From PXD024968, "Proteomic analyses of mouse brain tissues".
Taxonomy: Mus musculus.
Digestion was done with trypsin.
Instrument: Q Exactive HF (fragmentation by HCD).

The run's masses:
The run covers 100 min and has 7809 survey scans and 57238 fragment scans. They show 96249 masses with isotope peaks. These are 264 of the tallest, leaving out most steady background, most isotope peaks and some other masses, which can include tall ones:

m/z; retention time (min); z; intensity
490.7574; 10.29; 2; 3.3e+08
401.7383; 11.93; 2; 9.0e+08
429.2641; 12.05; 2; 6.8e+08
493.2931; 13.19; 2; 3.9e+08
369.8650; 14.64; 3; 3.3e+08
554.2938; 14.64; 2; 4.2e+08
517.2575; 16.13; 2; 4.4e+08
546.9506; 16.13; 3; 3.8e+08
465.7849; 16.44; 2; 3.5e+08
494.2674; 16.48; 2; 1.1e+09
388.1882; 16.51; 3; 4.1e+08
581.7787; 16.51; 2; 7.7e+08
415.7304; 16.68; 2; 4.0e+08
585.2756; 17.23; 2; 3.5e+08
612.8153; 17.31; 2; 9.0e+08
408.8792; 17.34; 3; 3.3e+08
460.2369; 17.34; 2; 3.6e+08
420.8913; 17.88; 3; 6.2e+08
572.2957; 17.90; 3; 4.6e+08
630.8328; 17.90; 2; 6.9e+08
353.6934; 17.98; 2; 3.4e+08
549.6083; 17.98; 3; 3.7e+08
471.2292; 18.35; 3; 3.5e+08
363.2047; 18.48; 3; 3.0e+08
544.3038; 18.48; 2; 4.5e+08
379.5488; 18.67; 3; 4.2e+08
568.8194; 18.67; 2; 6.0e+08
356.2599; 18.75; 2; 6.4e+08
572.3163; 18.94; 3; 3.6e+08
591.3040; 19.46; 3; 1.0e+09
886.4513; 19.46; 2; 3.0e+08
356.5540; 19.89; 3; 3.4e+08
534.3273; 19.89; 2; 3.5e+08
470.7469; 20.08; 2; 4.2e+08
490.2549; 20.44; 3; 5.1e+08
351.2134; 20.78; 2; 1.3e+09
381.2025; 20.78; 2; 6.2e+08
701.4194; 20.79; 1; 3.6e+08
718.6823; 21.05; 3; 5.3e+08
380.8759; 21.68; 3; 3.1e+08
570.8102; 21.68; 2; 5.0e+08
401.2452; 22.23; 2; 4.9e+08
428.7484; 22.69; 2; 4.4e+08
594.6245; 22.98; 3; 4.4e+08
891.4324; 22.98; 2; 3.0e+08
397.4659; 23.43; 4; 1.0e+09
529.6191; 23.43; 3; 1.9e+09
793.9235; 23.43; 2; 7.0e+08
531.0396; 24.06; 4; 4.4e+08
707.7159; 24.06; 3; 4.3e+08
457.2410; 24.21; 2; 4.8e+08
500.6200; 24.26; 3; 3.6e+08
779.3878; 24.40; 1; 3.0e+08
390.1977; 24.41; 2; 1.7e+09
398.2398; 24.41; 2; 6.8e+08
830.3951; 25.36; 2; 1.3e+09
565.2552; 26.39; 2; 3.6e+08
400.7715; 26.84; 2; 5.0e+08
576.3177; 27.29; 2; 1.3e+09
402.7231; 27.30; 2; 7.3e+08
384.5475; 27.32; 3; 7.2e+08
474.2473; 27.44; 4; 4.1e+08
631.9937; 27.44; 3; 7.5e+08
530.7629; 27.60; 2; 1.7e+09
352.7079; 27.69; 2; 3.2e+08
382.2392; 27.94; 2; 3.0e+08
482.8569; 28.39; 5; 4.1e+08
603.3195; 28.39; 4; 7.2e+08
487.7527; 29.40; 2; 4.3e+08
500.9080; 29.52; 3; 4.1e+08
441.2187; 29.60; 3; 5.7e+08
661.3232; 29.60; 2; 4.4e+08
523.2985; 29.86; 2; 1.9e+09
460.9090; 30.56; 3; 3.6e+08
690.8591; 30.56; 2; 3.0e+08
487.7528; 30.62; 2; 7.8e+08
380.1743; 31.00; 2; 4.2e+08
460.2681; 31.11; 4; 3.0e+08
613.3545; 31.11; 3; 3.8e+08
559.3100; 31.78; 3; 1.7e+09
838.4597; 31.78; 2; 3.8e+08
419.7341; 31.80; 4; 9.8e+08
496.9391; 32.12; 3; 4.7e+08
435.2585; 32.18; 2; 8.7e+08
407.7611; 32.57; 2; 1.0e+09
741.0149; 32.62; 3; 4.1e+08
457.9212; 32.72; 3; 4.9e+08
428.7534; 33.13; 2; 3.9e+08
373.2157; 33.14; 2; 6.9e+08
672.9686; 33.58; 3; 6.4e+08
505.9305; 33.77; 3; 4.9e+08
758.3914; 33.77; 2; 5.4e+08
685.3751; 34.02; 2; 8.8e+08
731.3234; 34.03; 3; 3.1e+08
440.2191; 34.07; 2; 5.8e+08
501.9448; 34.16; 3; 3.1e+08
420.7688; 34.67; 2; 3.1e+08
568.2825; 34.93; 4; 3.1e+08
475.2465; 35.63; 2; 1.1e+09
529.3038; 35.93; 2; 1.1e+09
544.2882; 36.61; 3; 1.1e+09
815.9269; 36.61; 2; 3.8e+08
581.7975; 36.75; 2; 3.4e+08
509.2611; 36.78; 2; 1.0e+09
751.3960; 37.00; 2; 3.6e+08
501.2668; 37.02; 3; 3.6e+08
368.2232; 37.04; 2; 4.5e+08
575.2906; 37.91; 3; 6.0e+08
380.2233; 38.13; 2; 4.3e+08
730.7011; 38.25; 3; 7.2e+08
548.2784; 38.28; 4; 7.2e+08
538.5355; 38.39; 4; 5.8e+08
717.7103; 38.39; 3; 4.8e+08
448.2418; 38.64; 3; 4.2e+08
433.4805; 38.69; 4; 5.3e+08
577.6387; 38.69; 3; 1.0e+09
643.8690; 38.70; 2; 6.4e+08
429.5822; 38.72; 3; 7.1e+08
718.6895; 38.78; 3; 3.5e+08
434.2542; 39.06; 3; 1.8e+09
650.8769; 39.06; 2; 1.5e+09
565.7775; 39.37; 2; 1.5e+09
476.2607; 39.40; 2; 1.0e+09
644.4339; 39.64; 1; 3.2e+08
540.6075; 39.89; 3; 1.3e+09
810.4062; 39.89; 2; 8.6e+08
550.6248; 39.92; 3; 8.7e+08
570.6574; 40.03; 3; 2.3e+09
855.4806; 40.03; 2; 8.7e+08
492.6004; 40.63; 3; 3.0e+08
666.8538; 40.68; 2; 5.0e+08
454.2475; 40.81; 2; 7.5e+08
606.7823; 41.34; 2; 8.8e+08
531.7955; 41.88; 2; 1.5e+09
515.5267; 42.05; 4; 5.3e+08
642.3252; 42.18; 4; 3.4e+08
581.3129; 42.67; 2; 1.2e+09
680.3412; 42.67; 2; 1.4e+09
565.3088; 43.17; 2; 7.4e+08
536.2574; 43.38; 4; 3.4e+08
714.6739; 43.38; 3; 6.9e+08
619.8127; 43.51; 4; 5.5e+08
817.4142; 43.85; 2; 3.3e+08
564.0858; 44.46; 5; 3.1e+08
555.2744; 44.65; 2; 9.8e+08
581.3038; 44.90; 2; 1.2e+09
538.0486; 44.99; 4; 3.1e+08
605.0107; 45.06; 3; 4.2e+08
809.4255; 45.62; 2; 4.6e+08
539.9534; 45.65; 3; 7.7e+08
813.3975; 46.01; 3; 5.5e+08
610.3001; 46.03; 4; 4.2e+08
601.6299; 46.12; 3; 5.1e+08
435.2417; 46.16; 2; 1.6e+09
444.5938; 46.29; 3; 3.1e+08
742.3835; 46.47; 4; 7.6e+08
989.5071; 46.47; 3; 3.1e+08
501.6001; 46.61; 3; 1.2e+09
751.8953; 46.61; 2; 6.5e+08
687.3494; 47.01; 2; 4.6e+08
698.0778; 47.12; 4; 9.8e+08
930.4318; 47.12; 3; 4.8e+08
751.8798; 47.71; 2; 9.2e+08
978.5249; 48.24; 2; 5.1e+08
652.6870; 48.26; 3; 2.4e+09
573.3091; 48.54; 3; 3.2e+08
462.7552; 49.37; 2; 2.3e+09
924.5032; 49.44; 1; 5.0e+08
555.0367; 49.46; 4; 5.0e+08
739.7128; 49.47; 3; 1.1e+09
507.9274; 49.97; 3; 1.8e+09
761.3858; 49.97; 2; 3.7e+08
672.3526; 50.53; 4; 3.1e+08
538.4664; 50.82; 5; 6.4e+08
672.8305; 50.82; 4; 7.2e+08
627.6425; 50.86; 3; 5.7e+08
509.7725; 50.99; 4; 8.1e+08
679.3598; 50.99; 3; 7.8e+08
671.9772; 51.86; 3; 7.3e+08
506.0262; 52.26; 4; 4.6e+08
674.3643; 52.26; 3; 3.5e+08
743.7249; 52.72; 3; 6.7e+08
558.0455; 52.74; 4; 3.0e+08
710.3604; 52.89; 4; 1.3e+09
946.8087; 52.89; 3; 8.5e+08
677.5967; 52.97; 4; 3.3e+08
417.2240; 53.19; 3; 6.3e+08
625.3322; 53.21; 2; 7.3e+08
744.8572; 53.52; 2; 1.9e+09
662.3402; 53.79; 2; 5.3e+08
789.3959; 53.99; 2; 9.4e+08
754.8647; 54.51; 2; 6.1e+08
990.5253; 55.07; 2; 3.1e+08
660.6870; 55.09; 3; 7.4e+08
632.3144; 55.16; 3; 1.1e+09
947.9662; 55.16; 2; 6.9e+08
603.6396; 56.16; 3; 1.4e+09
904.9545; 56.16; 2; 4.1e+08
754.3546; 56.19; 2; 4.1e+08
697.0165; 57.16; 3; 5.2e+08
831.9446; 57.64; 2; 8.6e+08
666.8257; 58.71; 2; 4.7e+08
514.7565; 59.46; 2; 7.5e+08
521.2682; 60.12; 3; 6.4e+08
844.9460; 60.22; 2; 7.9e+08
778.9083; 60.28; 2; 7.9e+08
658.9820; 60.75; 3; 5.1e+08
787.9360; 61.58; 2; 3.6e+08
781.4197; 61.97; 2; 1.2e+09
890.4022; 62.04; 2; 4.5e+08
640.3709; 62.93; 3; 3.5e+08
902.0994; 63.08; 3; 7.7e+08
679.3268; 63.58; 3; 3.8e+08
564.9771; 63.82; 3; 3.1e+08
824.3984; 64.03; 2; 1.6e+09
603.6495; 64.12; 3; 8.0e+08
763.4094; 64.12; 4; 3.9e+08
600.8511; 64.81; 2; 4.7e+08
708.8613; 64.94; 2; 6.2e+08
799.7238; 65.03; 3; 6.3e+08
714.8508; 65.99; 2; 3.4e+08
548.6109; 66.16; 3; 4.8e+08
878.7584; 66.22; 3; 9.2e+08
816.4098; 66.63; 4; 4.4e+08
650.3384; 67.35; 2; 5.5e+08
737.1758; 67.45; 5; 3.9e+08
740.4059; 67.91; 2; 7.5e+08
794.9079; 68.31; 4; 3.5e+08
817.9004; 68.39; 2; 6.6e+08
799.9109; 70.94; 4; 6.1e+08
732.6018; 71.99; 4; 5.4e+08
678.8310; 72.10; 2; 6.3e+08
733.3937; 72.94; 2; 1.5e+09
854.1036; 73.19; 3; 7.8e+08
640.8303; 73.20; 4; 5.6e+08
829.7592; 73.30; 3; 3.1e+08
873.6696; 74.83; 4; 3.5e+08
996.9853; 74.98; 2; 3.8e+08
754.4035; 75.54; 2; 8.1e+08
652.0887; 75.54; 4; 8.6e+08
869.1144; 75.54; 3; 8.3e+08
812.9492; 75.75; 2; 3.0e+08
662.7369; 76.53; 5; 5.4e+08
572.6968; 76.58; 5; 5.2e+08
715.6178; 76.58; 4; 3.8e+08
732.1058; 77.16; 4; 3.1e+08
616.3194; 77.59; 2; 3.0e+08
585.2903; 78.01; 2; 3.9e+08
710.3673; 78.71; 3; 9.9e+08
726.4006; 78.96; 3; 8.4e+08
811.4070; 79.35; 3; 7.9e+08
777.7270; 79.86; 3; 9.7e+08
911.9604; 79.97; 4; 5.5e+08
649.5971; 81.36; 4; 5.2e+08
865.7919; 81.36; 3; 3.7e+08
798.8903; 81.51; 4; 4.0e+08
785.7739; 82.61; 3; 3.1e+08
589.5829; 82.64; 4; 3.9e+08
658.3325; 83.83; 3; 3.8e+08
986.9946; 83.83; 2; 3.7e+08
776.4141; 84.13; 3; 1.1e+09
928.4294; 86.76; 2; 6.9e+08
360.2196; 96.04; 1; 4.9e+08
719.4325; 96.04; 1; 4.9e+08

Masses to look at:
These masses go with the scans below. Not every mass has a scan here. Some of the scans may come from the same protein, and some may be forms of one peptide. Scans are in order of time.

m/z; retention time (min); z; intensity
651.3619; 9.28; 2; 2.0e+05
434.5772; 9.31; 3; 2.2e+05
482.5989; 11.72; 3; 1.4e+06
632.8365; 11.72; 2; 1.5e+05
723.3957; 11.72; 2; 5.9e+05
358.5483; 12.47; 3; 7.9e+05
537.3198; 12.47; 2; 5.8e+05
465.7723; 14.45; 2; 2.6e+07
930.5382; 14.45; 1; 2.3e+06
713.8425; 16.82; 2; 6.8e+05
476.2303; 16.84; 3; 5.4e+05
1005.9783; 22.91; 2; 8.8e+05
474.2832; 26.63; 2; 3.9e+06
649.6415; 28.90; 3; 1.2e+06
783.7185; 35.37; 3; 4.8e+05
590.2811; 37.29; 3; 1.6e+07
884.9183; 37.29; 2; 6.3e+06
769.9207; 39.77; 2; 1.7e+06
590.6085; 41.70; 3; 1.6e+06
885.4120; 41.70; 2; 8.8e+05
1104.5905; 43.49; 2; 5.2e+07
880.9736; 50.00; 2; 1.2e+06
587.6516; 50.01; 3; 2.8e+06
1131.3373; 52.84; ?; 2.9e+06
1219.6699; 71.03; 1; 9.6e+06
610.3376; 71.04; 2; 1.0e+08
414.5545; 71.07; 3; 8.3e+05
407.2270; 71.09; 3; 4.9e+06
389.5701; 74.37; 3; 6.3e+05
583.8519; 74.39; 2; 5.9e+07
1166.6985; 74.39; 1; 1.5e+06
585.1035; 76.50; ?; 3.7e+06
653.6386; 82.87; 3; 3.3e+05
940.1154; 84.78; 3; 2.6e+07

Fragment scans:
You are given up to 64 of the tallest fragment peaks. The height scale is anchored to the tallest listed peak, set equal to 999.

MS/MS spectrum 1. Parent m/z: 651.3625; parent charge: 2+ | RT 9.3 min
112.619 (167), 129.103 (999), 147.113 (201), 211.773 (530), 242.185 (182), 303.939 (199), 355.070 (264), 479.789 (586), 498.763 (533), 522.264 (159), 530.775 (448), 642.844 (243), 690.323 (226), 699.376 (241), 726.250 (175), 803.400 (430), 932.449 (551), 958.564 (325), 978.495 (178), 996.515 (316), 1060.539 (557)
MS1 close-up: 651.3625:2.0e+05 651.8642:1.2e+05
Candidate: KIKEIQNTGDR
Confidence: 90%
Lower-ranked matches: none found
Identified fragments: 1060.539 -> y9+, 932.449 -> y8+, 530.775 -> y9++, 803.400 -> y7+, 642.844 -> prec-NH3++, 690.323 -> y6+, 242.185 -> b2+, 522.264 -> y9-NH3++

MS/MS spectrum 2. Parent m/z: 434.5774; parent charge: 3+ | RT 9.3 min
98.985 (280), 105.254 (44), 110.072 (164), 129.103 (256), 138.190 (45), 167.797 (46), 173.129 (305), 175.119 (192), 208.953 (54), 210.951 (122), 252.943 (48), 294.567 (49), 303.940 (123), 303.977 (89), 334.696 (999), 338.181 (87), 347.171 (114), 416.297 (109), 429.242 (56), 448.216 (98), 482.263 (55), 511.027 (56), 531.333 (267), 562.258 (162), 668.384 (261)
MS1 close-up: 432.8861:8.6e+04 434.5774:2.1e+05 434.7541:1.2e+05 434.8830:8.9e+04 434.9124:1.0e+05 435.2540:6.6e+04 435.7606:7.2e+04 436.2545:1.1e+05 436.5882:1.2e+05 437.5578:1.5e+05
Candidate: KIKEIQNTGDR
Confidence: 90%
Lower-ranked matches: none found
Identified fragments: 175.119 -> y1+, 562.258 -> y5+, 347.171 -> y3+, 448.216 -> y4+

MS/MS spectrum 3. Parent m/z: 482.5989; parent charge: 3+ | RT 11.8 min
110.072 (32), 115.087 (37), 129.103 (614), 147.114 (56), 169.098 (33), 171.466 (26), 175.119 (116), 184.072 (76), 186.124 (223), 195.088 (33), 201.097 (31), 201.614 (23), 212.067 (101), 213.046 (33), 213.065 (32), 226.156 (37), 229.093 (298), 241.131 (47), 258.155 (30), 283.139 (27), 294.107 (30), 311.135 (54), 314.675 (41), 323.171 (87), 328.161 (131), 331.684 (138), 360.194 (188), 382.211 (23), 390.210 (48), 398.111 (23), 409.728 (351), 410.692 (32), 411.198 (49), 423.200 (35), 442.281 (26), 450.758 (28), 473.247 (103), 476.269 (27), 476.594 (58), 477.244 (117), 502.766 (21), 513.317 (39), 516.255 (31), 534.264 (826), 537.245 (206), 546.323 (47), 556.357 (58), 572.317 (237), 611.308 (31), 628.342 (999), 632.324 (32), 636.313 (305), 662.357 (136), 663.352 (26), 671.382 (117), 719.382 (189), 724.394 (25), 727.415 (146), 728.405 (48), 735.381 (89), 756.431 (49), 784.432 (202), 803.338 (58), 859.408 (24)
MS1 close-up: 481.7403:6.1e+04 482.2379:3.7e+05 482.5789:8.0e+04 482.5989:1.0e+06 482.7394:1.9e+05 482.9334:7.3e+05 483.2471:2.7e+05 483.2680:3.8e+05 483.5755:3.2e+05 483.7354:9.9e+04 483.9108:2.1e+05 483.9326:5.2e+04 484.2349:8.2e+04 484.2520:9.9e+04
Candidate: TRLAADVGKGSSQR
Confidence: 99%
Lower-ranked matches: none found
Identified fragments: 628.342 -> b6+, 534.264 -> y5+, 409.728 -> y8++, 572.317 -> b12++, 186.124 -> b3++, 784.432 -> b8+, 719.382 -> y7+, 360.194 -> y7++, 727.415 -> b7+, 331.684 -> y6++, 662.357 -> y6+, 477.244 -> y4+, 175.119 -> y1+, 323.171 -> y6-NH3++, 476.594 -> prec-H2O+++, 390.210 -> y3+, 241.131 -> b2-NH3+, 314.675 -> b6++, 513.317 -> b5+, 516.255 -> y5-H2O+, 611.308 -> b6-NH3+, 258.155 -> b2+, 476.269 -> b10-H2O++, 442.281 -> b4+, 502.766 -> y10++

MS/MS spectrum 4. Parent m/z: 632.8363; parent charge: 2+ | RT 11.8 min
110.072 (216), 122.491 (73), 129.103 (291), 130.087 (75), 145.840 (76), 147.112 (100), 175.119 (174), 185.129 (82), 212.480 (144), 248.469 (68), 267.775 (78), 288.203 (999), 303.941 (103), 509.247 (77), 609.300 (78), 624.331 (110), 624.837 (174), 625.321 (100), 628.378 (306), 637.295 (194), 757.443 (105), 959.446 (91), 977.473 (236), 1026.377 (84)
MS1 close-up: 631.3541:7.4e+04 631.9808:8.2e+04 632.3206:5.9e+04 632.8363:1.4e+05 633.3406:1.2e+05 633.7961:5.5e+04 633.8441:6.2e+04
Candidate: IAEGEHPKDIR
Confidence: 75%
Lower-ranked matches: none found
Identified fragments: 288.203 -> y2+, 628.378 -> y5+, 977.473 -> b9+, 110.072 -> imm H, 637.295 -> b6+, 175.119 -> y1+, 185.129 -> b2+, 609.300 -> a6+

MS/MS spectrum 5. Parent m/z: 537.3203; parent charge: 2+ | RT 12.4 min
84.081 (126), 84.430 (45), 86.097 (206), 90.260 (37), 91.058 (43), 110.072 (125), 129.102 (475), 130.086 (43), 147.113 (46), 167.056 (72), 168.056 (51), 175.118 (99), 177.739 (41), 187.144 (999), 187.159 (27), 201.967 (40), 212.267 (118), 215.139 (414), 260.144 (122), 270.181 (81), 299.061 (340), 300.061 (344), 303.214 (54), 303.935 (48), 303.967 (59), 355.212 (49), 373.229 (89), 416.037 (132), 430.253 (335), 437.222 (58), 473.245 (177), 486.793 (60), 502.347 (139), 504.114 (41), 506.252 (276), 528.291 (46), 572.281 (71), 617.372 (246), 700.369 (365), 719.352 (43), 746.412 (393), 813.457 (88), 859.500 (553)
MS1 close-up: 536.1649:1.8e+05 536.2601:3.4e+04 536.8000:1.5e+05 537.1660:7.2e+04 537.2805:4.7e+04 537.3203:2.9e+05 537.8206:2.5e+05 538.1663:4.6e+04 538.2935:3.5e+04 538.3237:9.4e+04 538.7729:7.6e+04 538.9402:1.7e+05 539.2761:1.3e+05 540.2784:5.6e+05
Candidate: TIIEDAKKR
Confidence: 99%
Lower-ranked matches: none found
Identified fragments: 187.144 -> a2+, 859.500 -> y7+, 215.139 -> b2+, 746.412 -> y6+, 430.253 -> y7++, 617.372 -> y5+, 86.097 -> imm L/I, 502.347 -> y4+, 84.081 -> imm K-NH3, 175.118 -> y1+, 486.793 -> y8++, 303.214 -> y2+

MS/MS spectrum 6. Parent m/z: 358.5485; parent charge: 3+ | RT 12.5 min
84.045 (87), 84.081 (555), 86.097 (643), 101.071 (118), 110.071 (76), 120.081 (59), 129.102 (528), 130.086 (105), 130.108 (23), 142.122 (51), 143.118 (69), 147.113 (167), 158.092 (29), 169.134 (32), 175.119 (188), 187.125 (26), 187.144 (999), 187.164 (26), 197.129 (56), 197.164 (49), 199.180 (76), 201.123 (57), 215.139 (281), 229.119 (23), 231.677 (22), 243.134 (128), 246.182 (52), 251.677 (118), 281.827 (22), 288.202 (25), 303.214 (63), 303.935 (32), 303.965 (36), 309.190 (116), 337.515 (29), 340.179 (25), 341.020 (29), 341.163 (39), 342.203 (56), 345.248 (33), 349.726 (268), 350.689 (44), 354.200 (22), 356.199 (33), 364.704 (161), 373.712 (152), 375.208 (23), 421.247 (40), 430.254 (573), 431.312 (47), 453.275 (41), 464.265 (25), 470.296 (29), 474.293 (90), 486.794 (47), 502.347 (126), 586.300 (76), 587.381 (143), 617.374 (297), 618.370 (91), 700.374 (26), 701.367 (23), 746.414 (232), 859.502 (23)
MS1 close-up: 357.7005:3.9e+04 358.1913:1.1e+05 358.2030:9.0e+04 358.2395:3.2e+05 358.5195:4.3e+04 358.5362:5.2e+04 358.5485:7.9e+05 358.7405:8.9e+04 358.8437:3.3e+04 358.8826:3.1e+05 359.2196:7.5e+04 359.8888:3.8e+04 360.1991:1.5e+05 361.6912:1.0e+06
Same neutral mass as scan 5, in a different charge state and at about the same time. Recurring here: that scan's y1+, y2+, y4+, y5+, y6+, y7+, y7++ and y8++.
Candidate: TIIEDAKKR
Confidence: 99%
Lower-ranked matches: none found
Identified fragments: 187.144 -> a2+, 86.097 -> imm L/I, 430.254 -> y7++, 84.081 -> imm K-NH3, 617.374 -> y5+, 215.139 -> b2+, 746.414 -> y6+, 175.119 -> y1+, 364.704 -> y6-H2O++, 373.712 -> y6++, 243.134 -> int IE, 502.347 -> y4+, 251.677 -> y4++, 309.190 -> y5++, 84.045 -> imm E-H2O, 303.214 -> y2+, 197.129 -> b2-H2O+, 486.794 -> y8++, 431.312 -> y3+, 421.247 -> y7-H2O++, 158.092 -> y1-NH3+, 859.502 -> y7+

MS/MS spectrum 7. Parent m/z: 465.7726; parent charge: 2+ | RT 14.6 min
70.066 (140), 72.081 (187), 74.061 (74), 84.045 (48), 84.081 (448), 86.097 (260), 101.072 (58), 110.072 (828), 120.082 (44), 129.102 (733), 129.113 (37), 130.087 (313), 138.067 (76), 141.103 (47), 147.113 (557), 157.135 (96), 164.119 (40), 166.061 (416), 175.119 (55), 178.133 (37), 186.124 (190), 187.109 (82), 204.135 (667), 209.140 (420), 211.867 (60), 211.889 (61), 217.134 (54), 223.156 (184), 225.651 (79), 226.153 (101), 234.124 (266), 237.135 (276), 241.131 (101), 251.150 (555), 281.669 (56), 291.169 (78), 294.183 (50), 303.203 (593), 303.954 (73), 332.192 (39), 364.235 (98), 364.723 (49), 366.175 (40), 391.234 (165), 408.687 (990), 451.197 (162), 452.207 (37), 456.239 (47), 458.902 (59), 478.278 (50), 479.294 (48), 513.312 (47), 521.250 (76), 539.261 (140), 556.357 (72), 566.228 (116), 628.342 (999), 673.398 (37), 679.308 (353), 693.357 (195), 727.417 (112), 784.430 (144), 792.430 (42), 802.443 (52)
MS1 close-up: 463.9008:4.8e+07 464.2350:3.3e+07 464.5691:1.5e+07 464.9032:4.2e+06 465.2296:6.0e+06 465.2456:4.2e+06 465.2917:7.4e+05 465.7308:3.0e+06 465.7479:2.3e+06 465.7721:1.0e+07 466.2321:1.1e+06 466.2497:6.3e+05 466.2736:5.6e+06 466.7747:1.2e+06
Compared with scan 3, the neutral mass is about 515.24 Da lighter. The peaks in common include that scan's b5+, b6+, b7+ and b8+. Moved by the same mass: that scan's y6+ to 147.113 (y1+ here), y7+ to 204.135 (y2+ here).
Candidate: TRLAADVGK
Confidence: 99%
Lower-ranked matches: none found
Identified fragments: 628.342 -> b6+, 129.102 -> y1-H2O+, 204.135 -> y2+, 303.203 -> y3+, 147.113 -> y1+, 84.081 -> imm K-NH3, 130.087 -> y1-NH3+, 86.097 -> imm L/I, 186.124 -> y2-H2O+, 72.081 -> imm V, 784.430 -> b8+, 727.417 -> b7+, 241.131 -> b2-NH3+, 187.109 -> y2-NH3+, 74.061 -> a1+, 513.312 -> b5+, 129.113 -> imm R
Likely interfering peptide: IHLDC[+57.0215]SGK (2+, m/z 465.23): 251.150 -> b2+, 364.235 -> b3+, 451.197 -> y4+, 566.228 -> y5+, 679.308 -> y6+

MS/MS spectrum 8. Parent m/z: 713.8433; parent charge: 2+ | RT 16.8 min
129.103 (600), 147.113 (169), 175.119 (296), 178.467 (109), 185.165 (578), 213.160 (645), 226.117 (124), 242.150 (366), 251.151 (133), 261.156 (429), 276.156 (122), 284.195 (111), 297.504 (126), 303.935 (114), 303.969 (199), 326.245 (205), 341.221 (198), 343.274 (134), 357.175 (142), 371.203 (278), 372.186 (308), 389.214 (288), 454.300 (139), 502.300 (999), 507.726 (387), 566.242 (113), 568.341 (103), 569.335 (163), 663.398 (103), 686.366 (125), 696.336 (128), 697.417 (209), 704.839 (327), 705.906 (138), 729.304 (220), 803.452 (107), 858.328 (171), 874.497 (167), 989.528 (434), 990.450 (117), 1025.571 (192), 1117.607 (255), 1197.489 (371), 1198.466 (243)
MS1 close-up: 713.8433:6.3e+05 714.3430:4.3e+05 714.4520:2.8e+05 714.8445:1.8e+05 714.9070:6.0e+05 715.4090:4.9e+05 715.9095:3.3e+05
Candidate: LVAEREYGSC[+57.0215]SR
Confidence: 99%
Lower-ranked matches: none found
Identified fragments: 213.160 -> b2+, 185.165 -> a2+, 507.726 -> y8++, 1197.489 -> y10-NH3+, 704.839 -> prec-H2O++, 175.119 -> y1+, 729.304 -> y6+, 858.328 -> y7+, 569.335 -> b5+, 566.242 -> y5+, 284.195 -> b3+

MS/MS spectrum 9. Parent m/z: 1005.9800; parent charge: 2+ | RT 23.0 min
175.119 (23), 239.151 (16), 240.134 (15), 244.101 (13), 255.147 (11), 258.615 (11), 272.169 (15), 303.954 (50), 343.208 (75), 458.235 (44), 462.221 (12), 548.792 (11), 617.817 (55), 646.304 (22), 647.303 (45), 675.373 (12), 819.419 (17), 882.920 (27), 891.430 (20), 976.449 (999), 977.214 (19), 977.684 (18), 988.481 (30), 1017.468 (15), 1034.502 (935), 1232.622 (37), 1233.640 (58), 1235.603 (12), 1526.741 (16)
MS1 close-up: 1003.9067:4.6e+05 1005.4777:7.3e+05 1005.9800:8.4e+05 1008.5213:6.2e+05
Candidate: unidentified

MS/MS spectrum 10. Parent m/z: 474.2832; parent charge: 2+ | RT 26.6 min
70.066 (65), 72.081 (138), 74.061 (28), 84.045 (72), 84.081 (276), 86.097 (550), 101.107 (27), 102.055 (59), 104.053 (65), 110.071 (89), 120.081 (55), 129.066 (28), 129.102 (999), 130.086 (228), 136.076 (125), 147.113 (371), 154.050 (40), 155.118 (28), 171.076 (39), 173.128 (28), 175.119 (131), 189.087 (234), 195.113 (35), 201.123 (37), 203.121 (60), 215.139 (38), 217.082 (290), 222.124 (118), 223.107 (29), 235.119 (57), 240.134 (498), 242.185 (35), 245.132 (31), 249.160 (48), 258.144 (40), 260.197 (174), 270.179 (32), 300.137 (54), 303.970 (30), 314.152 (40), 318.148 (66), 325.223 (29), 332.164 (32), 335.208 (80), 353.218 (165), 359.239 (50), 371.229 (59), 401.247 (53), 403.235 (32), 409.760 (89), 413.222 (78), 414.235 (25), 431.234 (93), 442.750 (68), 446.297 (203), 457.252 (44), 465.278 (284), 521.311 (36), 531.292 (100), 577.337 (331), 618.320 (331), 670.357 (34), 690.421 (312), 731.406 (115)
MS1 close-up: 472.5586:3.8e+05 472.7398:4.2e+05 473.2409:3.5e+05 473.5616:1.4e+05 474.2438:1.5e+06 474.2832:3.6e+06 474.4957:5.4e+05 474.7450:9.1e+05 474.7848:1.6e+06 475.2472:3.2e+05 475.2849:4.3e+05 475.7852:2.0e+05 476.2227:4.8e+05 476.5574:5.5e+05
Candidate: EKIMSVIK
Confidence: 90%
Lower-ranked matches: none found
Identified fragments: 129.102 -> y1-H2O+, 86.097 -> imm L/I, 240.134 -> b2-H2O+, 147.113 -> y1+, 577.337 -> y5+, 690.421 -> y6+, 465.278 -> prec-H2O++, 84.081 -> imm K-NH3, 130.086 -> y1-NH3+, 446.297 -> y4+, 260.197 -> y2+, 353.218 -> b3-H2O+, 72.081 -> imm V, 431.234 -> int IMSV, 409.760 -> y7++, 84.045 -> imm E-H2O, 318.148 -> int MSV, 104.053 -> imm M, 102.055 -> a1+, 371.229 -> b3+, 300.137 -> int MSV-H2O, 401.247 -> y7-NH3++, 258.144 -> b2+, 314.152 -> int IMS-H2O, 215.139 -> y4-NH3++, 242.185 -> y2-H2O+, 670.357 -> b6-H2O+, 332.164 -> int IMS, 245.132 -> int IM, 101.107 -> imm K

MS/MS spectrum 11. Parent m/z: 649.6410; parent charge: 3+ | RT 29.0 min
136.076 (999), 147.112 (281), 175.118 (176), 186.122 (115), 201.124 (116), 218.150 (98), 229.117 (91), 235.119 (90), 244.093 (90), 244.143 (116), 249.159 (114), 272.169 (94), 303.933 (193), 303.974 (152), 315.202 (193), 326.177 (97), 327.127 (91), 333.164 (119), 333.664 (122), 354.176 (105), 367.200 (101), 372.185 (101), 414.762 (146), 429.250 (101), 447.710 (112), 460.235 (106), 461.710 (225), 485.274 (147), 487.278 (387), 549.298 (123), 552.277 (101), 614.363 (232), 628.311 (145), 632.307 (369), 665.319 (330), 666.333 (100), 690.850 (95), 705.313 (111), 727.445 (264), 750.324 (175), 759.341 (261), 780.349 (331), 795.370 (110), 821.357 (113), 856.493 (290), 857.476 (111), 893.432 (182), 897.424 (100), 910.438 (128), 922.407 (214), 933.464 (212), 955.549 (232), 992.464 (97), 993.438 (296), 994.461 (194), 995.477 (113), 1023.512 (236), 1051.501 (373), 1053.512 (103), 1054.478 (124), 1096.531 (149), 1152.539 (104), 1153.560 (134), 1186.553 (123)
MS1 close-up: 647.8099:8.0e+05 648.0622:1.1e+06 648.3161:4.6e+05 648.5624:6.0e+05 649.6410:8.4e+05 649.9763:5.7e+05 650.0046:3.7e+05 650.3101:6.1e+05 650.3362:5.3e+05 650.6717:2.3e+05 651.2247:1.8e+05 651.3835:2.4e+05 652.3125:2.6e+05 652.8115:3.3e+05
Candidate: KGADIM[+15.9949]YTGTLDC[+57.0215]W[+15.9949]RK
Confidence: 70%
Lower-ranked matches: none found
Identified fragments: 136.076 -> imm Y, 487.278 -> y3-H2O+, 1051.501 -> y8+, 632.307 -> b6+, 780.349 -> y5+, 665.319 -> y4+, 147.112 -> y1+, 994.461 -> y7+, 893.432 -> y6+, 485.274 -> b5+, 628.311 -> prec-CH4SO+++, 1054.478 -> b10+, 333.164 -> y4++, 186.122 -> b2+, 795.370 -> b7+, 354.176 -> b4-H2O+, 1152.539 -> y9+, 372.185 -> b4+, 244.093 -> int GAD

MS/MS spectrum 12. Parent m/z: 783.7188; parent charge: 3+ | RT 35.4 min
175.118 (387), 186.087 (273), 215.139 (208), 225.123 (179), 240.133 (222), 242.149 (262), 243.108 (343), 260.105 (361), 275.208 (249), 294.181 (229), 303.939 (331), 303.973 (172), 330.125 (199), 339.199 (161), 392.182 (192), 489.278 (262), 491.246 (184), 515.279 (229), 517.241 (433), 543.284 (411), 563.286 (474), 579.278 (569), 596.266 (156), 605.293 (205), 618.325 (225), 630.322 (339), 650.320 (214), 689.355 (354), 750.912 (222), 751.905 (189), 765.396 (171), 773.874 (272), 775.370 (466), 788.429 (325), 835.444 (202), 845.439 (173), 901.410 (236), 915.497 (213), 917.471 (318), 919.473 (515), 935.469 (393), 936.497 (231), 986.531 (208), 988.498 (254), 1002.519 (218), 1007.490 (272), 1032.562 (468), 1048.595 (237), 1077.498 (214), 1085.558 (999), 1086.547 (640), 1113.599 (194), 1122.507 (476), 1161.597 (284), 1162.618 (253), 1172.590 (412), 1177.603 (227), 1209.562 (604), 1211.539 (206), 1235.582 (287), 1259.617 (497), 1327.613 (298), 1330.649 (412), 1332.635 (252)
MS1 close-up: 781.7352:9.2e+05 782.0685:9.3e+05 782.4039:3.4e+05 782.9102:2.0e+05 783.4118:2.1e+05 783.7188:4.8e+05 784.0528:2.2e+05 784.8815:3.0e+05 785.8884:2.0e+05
Candidate: EFKEAGEQVASSPAEVAEKADR isolated at M+1
Confidence: 99%
Lower-ranked matches: none found
Identified fragments: 1085.558 -> y10+, 1259.617 -> y12+, 1172.590 -> y11+, 1330.649 -> y13+, 543.284 -> y10++, 175.118 -> y1+, 689.355 -> y6+, 630.322 -> y12++, 788.429 -> y7+, 917.471 -> y8+, 489.278 -> y4+, 988.498 -> y9+, 901.410 -> b8-H2O+, 618.325 -> y5+, 605.293 -> b5+

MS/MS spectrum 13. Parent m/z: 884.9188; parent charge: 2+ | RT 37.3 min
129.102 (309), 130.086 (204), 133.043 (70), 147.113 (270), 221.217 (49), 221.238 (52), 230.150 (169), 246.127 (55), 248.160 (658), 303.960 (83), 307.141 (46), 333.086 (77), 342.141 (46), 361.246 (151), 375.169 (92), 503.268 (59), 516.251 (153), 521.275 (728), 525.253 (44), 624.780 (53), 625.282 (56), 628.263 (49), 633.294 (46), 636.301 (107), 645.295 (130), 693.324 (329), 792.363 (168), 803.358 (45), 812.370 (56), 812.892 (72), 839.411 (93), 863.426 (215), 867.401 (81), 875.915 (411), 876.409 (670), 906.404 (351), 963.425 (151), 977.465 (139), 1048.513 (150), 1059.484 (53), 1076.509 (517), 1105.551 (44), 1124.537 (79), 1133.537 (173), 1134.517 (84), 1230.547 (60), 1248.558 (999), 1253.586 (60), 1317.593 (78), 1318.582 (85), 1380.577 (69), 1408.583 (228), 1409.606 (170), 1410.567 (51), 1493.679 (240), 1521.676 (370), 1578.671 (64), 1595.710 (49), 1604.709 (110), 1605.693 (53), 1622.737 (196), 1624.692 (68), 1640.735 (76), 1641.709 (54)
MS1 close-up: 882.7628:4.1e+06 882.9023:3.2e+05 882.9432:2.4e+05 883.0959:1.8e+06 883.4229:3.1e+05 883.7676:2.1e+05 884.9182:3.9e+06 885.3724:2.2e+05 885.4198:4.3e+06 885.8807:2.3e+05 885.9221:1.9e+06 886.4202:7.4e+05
Candidate: GSSQREFNGLGDC[+57.0215]LTK
Confidence: 99%
Lower-ranked matches: none found
Identified fragments: 1248.558 -> b12+, 521.275 -> y4+, 876.409 -> prec-NH3++, 248.160 -> y2+, 1076.509 -> b10+, 875.915 -> prec-H2O++, 1521.676 -> b14+, 906.404 -> b8+, 693.324 -> y6+, 129.102 -> y1-H2O+, 147.113 -> y1+, 1493.679 -> a14+, 1408.583 -> b13+, 863.426 -> y8+, 130.086 -> y1-NH3+, 1622.737 -> b15+, 1133.537 -> b11+, 230.150 -> y2-H2O+, 792.363 -> b7+, 516.251 -> b5+, 361.246 -> y3+, 963.425 -> b9+, 1048.513 -> a10+, 977.465 -> y9+, 645.295 -> b6+, 1604.709 -> b15-H2O+, 636.301 -> y5+, 375.169 -> int C[+57.0215]LT, 1124.537 -> y10+, 333.086 -> int GDC[+57.0215], 812.892 -> y14++, 133.043 -> imm C(cam), 1253.586 -> y11+, 1230.547 -> b12-H2O+, 503.268 -> y4-H2O+, 625.282 -> b12++ isotope, 1059.484 -> b10-NH3+, 624.780 -> b12++, 1605.693 -> b15-NH3+, 628.263 -> b6-NH3+, 342.141 -> b4-H2O+, 803.358 -> b15-NH3++

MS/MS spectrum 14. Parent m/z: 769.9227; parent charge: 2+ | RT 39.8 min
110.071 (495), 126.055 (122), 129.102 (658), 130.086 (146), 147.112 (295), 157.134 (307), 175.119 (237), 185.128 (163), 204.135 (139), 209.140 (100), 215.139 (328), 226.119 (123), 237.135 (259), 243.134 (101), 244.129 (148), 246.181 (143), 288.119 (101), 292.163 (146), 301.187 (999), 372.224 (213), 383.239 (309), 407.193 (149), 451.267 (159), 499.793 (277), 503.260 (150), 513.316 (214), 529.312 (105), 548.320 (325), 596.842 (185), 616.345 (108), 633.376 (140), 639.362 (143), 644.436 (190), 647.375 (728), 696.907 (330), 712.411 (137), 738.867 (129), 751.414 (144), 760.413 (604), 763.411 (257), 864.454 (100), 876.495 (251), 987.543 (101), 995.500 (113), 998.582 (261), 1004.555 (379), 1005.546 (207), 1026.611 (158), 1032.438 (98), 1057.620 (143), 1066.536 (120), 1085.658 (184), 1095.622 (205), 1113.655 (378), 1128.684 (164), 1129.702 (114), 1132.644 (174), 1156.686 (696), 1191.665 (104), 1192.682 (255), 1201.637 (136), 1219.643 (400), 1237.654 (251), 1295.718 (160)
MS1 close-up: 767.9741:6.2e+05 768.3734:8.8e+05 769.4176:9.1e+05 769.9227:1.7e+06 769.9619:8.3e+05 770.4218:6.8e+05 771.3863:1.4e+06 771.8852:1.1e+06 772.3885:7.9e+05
Candidate: DKYKQIFLGGVDR
Confidence: 99%
Lower-ranked matches: none found
Identified fragments: 1004.555 -> y9+, 763.411 -> y7+, 876.495 -> y8+, 175.119 -> y1+, 1132.644 -> y10+, 1295.718 -> y11+, 503.260 -> y5+, 407.193 -> b3+, 244.129 -> b2+, 639.362 -> y11-H2O++, 712.411 -> y12++, 226.119 -> b2-H2O+, 616.345 -> y6+, 987.543 -> y9-NH3+

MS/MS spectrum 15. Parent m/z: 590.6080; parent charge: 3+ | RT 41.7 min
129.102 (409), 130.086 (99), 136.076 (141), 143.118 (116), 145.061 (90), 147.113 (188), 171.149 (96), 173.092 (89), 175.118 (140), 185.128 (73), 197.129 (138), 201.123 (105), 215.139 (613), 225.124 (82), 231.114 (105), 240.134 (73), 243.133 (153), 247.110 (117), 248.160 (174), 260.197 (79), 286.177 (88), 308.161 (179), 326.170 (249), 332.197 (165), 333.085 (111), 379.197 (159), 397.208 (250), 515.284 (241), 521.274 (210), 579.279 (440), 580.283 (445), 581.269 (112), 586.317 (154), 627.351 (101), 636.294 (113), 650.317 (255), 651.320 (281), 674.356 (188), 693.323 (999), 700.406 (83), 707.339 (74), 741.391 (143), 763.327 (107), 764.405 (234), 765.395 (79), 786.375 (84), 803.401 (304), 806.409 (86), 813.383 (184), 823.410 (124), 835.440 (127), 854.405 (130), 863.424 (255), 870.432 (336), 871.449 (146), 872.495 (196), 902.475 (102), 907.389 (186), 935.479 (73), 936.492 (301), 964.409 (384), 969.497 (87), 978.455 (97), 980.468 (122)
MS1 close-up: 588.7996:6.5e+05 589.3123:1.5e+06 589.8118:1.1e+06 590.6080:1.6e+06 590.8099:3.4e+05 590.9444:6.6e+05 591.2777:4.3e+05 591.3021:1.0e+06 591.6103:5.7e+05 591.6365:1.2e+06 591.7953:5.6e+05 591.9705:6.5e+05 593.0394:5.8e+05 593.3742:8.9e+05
Against scan 13, this peptide measures about 0.98 Da heavier. The peaks in common include scan 13's y1+, y2+, y4+, y6+ and y8+. Moved by the same mass, divided by the ion's charge: that scan's b8+ to 907.389, b9+ to 964.409, y9+ to 978.455, y14++ to 813.383.
Candidate: GSSQREFN[+0.9840]GLGDC[+57.0215]LTK
Confidence: 98%
Lower-ranked matches: none found
Identified fragments: 693.323 -> y6+, 129.102 -> y1-H2O+, 964.409 -> b9+, 863.424 -> y8+, 521.274 -> y4+, 147.113 -> y1+, 907.389 -> b8+, 813.383 -> y14++, 248.160 -> y2+, 333.085 -> int GDC[+57.0215], 130.086 -> y1-NH3+, 978.455 -> y9+, 145.061 -> b2+, 806.409 -> y7+

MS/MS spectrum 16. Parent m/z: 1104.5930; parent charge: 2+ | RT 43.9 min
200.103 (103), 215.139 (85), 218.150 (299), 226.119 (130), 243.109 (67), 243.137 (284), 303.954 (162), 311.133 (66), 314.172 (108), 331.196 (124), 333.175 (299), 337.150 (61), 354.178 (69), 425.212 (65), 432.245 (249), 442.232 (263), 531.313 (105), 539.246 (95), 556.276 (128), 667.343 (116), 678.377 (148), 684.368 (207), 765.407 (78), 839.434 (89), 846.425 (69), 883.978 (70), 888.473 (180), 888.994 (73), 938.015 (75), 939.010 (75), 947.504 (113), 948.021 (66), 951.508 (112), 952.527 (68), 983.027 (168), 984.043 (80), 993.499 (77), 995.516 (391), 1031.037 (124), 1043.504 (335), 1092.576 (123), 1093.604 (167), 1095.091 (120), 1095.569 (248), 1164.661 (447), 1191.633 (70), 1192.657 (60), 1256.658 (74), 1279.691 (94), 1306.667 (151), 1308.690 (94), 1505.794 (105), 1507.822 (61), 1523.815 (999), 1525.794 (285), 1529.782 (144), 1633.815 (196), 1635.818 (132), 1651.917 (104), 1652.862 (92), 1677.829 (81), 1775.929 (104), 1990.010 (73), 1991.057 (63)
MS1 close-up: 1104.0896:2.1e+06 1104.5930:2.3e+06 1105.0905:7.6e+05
Candidate: not identified

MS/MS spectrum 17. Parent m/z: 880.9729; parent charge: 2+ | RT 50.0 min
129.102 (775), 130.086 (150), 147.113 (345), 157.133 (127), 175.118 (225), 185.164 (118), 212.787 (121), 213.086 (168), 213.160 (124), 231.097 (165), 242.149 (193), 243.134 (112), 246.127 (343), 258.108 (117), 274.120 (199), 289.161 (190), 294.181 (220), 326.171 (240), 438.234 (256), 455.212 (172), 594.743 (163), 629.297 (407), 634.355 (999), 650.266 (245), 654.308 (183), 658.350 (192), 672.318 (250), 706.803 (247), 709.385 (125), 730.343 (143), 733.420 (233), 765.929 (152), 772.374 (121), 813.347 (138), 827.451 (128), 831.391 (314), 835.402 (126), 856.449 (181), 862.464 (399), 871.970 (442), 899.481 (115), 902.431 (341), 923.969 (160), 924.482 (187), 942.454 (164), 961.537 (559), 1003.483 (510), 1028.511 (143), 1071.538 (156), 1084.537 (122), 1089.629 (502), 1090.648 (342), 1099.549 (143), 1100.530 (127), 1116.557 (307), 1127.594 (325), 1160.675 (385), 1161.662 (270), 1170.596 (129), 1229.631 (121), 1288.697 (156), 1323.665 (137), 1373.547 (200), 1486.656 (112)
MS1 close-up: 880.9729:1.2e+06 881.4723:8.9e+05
Candidate: ETLEQAKVEVPVGSFK
Confidence: 99%
Lower-ranked matches: none found
Identified fragments: 634.355 -> y6+, 129.102 -> y1-H2O+, 961.537 -> y9+, 1089.629 -> y10+, 871.970 -> prec-H2O++, 862.464 -> y8+, 1160.675 -> y11+, 147.113 -> y1+, 1127.594 -> b10+, 438.234 -> y4+, 672.318 -> b6+, 326.171 -> b3-H2O+, 733.420 -> y7+, 294.181 -> y2+, 654.308 -> b6-H2O+, 455.212 -> b4-H2O+, 213.086 -> b2-H2O+, 231.097 -> b2+, 765.929 -> y14++, 130.086 -> y1-NH3+, 709.385 -> y13++, 258.108 -> int EQ, 899.481 -> b8+, 243.134 -> int LE
Likely interfering peptide: C[+57.0215]QLSHEGC[+57.0215]QAQLLITATTPQDGGR (3+, m/z 881.09): 175.118 -> y1+, 289.161 -> y3+, 629.297 -> y6+, 730.343 -> y7+, 831.391 -> y8+, 902.431 -> y9+, 1003.483 -> y10+, 1116.557 -> y11+

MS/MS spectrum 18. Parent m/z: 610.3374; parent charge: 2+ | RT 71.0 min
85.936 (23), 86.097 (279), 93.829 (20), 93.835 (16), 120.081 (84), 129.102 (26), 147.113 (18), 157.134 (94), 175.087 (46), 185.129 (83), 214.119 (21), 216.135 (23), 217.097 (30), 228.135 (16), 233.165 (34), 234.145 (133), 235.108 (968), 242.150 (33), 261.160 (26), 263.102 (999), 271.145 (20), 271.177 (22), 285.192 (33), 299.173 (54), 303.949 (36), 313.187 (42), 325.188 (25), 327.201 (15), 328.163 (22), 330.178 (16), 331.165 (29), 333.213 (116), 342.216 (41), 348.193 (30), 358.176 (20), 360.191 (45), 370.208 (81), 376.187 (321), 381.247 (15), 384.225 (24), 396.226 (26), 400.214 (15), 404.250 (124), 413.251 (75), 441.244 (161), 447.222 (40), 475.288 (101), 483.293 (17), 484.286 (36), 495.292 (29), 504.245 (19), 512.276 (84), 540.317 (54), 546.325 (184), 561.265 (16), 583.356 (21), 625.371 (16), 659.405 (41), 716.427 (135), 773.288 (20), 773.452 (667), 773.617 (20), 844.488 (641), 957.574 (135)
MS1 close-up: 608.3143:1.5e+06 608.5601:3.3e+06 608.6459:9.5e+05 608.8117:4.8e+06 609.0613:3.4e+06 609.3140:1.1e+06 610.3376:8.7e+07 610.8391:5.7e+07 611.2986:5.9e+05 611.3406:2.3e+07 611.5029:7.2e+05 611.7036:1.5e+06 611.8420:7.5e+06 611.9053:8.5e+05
Candidate: DFLAGGIAAAVSK
Confidence: 99%
Lower-ranked matches: none found
Identified fragments: 263.102 -> b2+, 235.108 -> a2+, 773.452 -> y9+, 844.488 -> y10+, 376.187 -> b3+, 86.097 -> imm L/I, 546.325 -> y6+, 957.574 -> y11+, 716.427 -> y8+, 234.145 -> y2+, 404.250 -> y4+, 333.213 -> y3+, 475.288 -> y5+, 157.134 -> int LA-CO, 120.081 -> imm F, 185.129 -> int LA, 299.173 -> int LAGG, 313.187 -> int GIAA, 659.405 -> y7+, 447.222 -> b4+, 233.165 -> int FL-CO, 242.150 -> int LAG, 348.193 -> a3+, 261.160 -> int FL, 129.102 -> y1-H2O+, 216.135 -> y2-H2O+, 214.119 -> int AAA, 358.176 -> b3-H2O+, 504.245 -> b5+, 147.113 -> y1+, 228.135 -> int GGI, 561.265 -> b6+, 327.201 -> int IAAA

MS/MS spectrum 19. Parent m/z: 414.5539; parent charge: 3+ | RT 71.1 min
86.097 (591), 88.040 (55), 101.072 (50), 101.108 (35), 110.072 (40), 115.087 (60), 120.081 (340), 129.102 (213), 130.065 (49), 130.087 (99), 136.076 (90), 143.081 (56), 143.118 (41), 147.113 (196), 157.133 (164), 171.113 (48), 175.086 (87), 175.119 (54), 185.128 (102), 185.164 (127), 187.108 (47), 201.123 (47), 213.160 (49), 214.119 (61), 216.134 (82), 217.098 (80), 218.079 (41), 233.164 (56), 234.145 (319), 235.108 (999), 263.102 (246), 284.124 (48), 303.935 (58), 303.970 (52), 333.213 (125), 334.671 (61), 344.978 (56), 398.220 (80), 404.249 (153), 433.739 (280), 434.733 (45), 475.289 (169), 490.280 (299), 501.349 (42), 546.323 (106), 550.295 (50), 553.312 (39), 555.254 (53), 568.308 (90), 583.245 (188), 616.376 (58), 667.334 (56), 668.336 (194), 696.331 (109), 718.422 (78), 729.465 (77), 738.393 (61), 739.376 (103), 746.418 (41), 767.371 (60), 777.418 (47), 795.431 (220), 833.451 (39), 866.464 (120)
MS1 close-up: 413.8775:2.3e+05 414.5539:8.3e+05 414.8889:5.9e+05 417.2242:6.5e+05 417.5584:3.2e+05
Candidate: unknown

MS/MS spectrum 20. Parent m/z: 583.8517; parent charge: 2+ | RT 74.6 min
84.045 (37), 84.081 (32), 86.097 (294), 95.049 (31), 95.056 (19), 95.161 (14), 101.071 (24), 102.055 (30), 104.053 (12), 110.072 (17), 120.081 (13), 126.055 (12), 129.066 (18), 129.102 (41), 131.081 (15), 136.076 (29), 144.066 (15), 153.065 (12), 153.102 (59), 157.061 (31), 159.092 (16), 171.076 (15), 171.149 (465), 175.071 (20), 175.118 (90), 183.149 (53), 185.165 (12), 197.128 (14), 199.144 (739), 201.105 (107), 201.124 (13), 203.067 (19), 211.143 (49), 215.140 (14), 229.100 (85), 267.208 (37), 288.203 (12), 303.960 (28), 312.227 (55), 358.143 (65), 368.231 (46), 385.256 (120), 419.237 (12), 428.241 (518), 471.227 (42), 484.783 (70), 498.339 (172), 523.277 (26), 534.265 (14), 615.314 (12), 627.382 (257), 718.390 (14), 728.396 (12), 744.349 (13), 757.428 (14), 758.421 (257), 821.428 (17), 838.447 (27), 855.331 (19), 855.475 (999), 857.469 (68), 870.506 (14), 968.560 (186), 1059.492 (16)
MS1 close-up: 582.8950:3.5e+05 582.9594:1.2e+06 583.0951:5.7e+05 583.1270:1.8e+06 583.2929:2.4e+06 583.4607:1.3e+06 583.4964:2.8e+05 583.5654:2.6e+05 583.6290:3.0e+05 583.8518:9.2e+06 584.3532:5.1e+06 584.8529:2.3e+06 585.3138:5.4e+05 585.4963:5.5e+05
Candidate: VVLPMELPIR
Confidence: 99%
Lower-ranked matches: none found
Identified fragments: 855.475 -> y7+, 199.144 -> b2+, 428.241 -> y7++, 171.149 -> a2+, 86.097 -> imm L/I, 758.421 -> y6+, 627.382 -> y5+, 968.560 -> y8+, 498.339 -> y4+, 385.256 -> y3+, 201.105 -> int PM-CO, 175.118 -> y1+, 229.100 -> int PM, 484.783 -> y8++, 358.143 -> int PME, 312.227 -> b3+, 183.149 -> int LP-CO, 211.143 -> int LP, 368.231 -> y3-NH3+, 471.227 -> int LPME, 84.045 -> imm E-H2O, 102.055 -> imm E, 838.447 -> y7-NH3+, 288.203 -> y2+, 104.053 -> imm M, 419.237 -> y7-H2O++

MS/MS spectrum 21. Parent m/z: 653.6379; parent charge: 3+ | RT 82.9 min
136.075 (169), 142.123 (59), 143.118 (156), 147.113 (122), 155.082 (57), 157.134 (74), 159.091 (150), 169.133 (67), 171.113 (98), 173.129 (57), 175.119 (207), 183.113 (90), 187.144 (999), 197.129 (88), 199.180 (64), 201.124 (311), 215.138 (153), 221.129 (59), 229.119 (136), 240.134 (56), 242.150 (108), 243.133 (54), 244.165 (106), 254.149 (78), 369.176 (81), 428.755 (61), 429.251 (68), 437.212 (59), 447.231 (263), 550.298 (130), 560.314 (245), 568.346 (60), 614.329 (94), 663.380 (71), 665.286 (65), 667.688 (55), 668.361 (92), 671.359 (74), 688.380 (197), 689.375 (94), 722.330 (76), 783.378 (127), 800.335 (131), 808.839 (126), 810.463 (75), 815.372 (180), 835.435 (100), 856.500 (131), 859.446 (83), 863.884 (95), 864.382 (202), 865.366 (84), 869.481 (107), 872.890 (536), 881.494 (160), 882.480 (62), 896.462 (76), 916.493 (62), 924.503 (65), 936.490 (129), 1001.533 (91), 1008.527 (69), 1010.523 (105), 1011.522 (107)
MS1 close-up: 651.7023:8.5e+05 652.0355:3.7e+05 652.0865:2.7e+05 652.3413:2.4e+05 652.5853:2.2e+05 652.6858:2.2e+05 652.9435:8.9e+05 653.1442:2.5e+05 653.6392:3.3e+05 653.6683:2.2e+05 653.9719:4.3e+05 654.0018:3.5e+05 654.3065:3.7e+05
Candidate: unknown

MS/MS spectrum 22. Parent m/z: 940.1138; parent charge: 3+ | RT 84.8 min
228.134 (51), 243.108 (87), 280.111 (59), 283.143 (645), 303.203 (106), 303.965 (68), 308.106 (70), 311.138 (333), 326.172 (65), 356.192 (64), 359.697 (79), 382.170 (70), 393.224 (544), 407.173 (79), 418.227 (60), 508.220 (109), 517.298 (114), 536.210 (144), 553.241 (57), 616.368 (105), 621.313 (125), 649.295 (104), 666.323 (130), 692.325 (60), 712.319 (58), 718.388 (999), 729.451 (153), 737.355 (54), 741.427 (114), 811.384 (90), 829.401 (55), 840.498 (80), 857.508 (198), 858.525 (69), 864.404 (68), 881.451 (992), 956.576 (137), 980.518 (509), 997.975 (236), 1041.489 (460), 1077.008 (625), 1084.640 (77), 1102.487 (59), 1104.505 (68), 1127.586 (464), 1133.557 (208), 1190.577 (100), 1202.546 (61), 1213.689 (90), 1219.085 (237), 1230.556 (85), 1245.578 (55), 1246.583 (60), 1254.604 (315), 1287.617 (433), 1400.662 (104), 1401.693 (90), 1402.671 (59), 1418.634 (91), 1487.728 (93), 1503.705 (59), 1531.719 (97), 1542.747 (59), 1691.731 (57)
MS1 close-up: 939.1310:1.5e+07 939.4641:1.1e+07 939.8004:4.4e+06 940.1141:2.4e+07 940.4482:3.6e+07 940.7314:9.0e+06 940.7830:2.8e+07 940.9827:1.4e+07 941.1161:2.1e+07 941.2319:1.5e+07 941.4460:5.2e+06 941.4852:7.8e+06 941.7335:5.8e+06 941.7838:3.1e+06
Candidate: none found

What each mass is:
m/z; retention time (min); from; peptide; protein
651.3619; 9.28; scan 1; KIKEIQNTGDR; Plec
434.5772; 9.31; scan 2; KIKEIQNTGDR; Plec
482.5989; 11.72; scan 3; TRLAADVGKGSSQR; Slc25a4
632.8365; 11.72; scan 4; IAEGEHPKDIR (uncertain); Stt3b, if the peptide is right
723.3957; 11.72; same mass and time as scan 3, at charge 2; TRLAADVGKGSSQR; Slc25a4
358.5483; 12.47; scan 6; TIIEDAKKR; Immt
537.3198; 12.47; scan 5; TIIEDAKKR; Immt
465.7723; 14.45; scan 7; TRLAADVGK; Slc25a4 (or a close relative)
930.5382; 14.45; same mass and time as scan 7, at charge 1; TRLAADVGK; Slc25a4 (or a close relative)
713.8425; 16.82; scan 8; LVAEREYGSC[+57.0215]SR; Plec
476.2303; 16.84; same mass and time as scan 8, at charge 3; LVAEREYGSC[+57.0215]SR; Plec
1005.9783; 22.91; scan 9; not assigned; -
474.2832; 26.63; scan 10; EKIMSVIK; -
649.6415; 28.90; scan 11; KGADIM[+15.9949]YTGTLDC[+57.0215]W[+15.9949]RK (uncertain); Slc25a4, if the peptide is right
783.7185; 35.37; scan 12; EFKEAGEQVASSPAEVAEKADR isolated at M+1; Hibadh
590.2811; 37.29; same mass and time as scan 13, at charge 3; GSSQREFNGLGDC[+57.0215]LTK; Slc25a4
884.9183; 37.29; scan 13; GSSQREFNGLGDC[+57.0215]LTK; Slc25a4
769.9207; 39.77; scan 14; DKYKQIFLGGVDR; Slc25a4
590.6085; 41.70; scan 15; GSSQREFN[+0.9840]GLGDC[+57.0215]LTK; Slc25a4
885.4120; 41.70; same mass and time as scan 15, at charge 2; GSSQREFN[+0.9840]GLGDC[+57.0215]LTK; Slc25a4
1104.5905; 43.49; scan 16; not assigned; -
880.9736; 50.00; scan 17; ETLEQAKVEVPVGSFK; Plec
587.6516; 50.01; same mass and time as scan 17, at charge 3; ETLEQAKVEVPVGSFK; Plec
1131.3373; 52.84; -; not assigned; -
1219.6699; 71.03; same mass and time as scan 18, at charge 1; DFLAGGIAAAVSK; Slc25a4
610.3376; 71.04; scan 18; DFLAGGIAAAVSK; Slc25a4
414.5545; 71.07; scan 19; not assigned; -
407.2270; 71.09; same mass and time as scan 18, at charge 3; DFLAGGIAAAVSK; Slc25a4
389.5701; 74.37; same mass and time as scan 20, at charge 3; VVLPMELPIR; Mtco2
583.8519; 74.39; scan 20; VVLPMELPIR; Mtco2
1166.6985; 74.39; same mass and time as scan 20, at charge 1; VVLPMELPIR; Mtco2
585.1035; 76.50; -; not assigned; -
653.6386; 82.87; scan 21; not assigned; -
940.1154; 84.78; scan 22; not assigned; -

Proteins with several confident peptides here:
- Scans 1, 2, 8 and 17: 3 peptides of Plectin (Plec, Q9QXS1). These scans cover residues 816-826, 1097-1108 and 3376-3391 of its 4691 residues.
- Scans 3, 7, 13, 14, 15 and 18: 5 peptides of ADP/ATP translocase 1 (Slc25a4, P48962). These scans cover residues 11-23, 93-105 and 139-163 of its 298 residues. 1 of the peptides could also come from a close relative. Scan 11 may belong here too.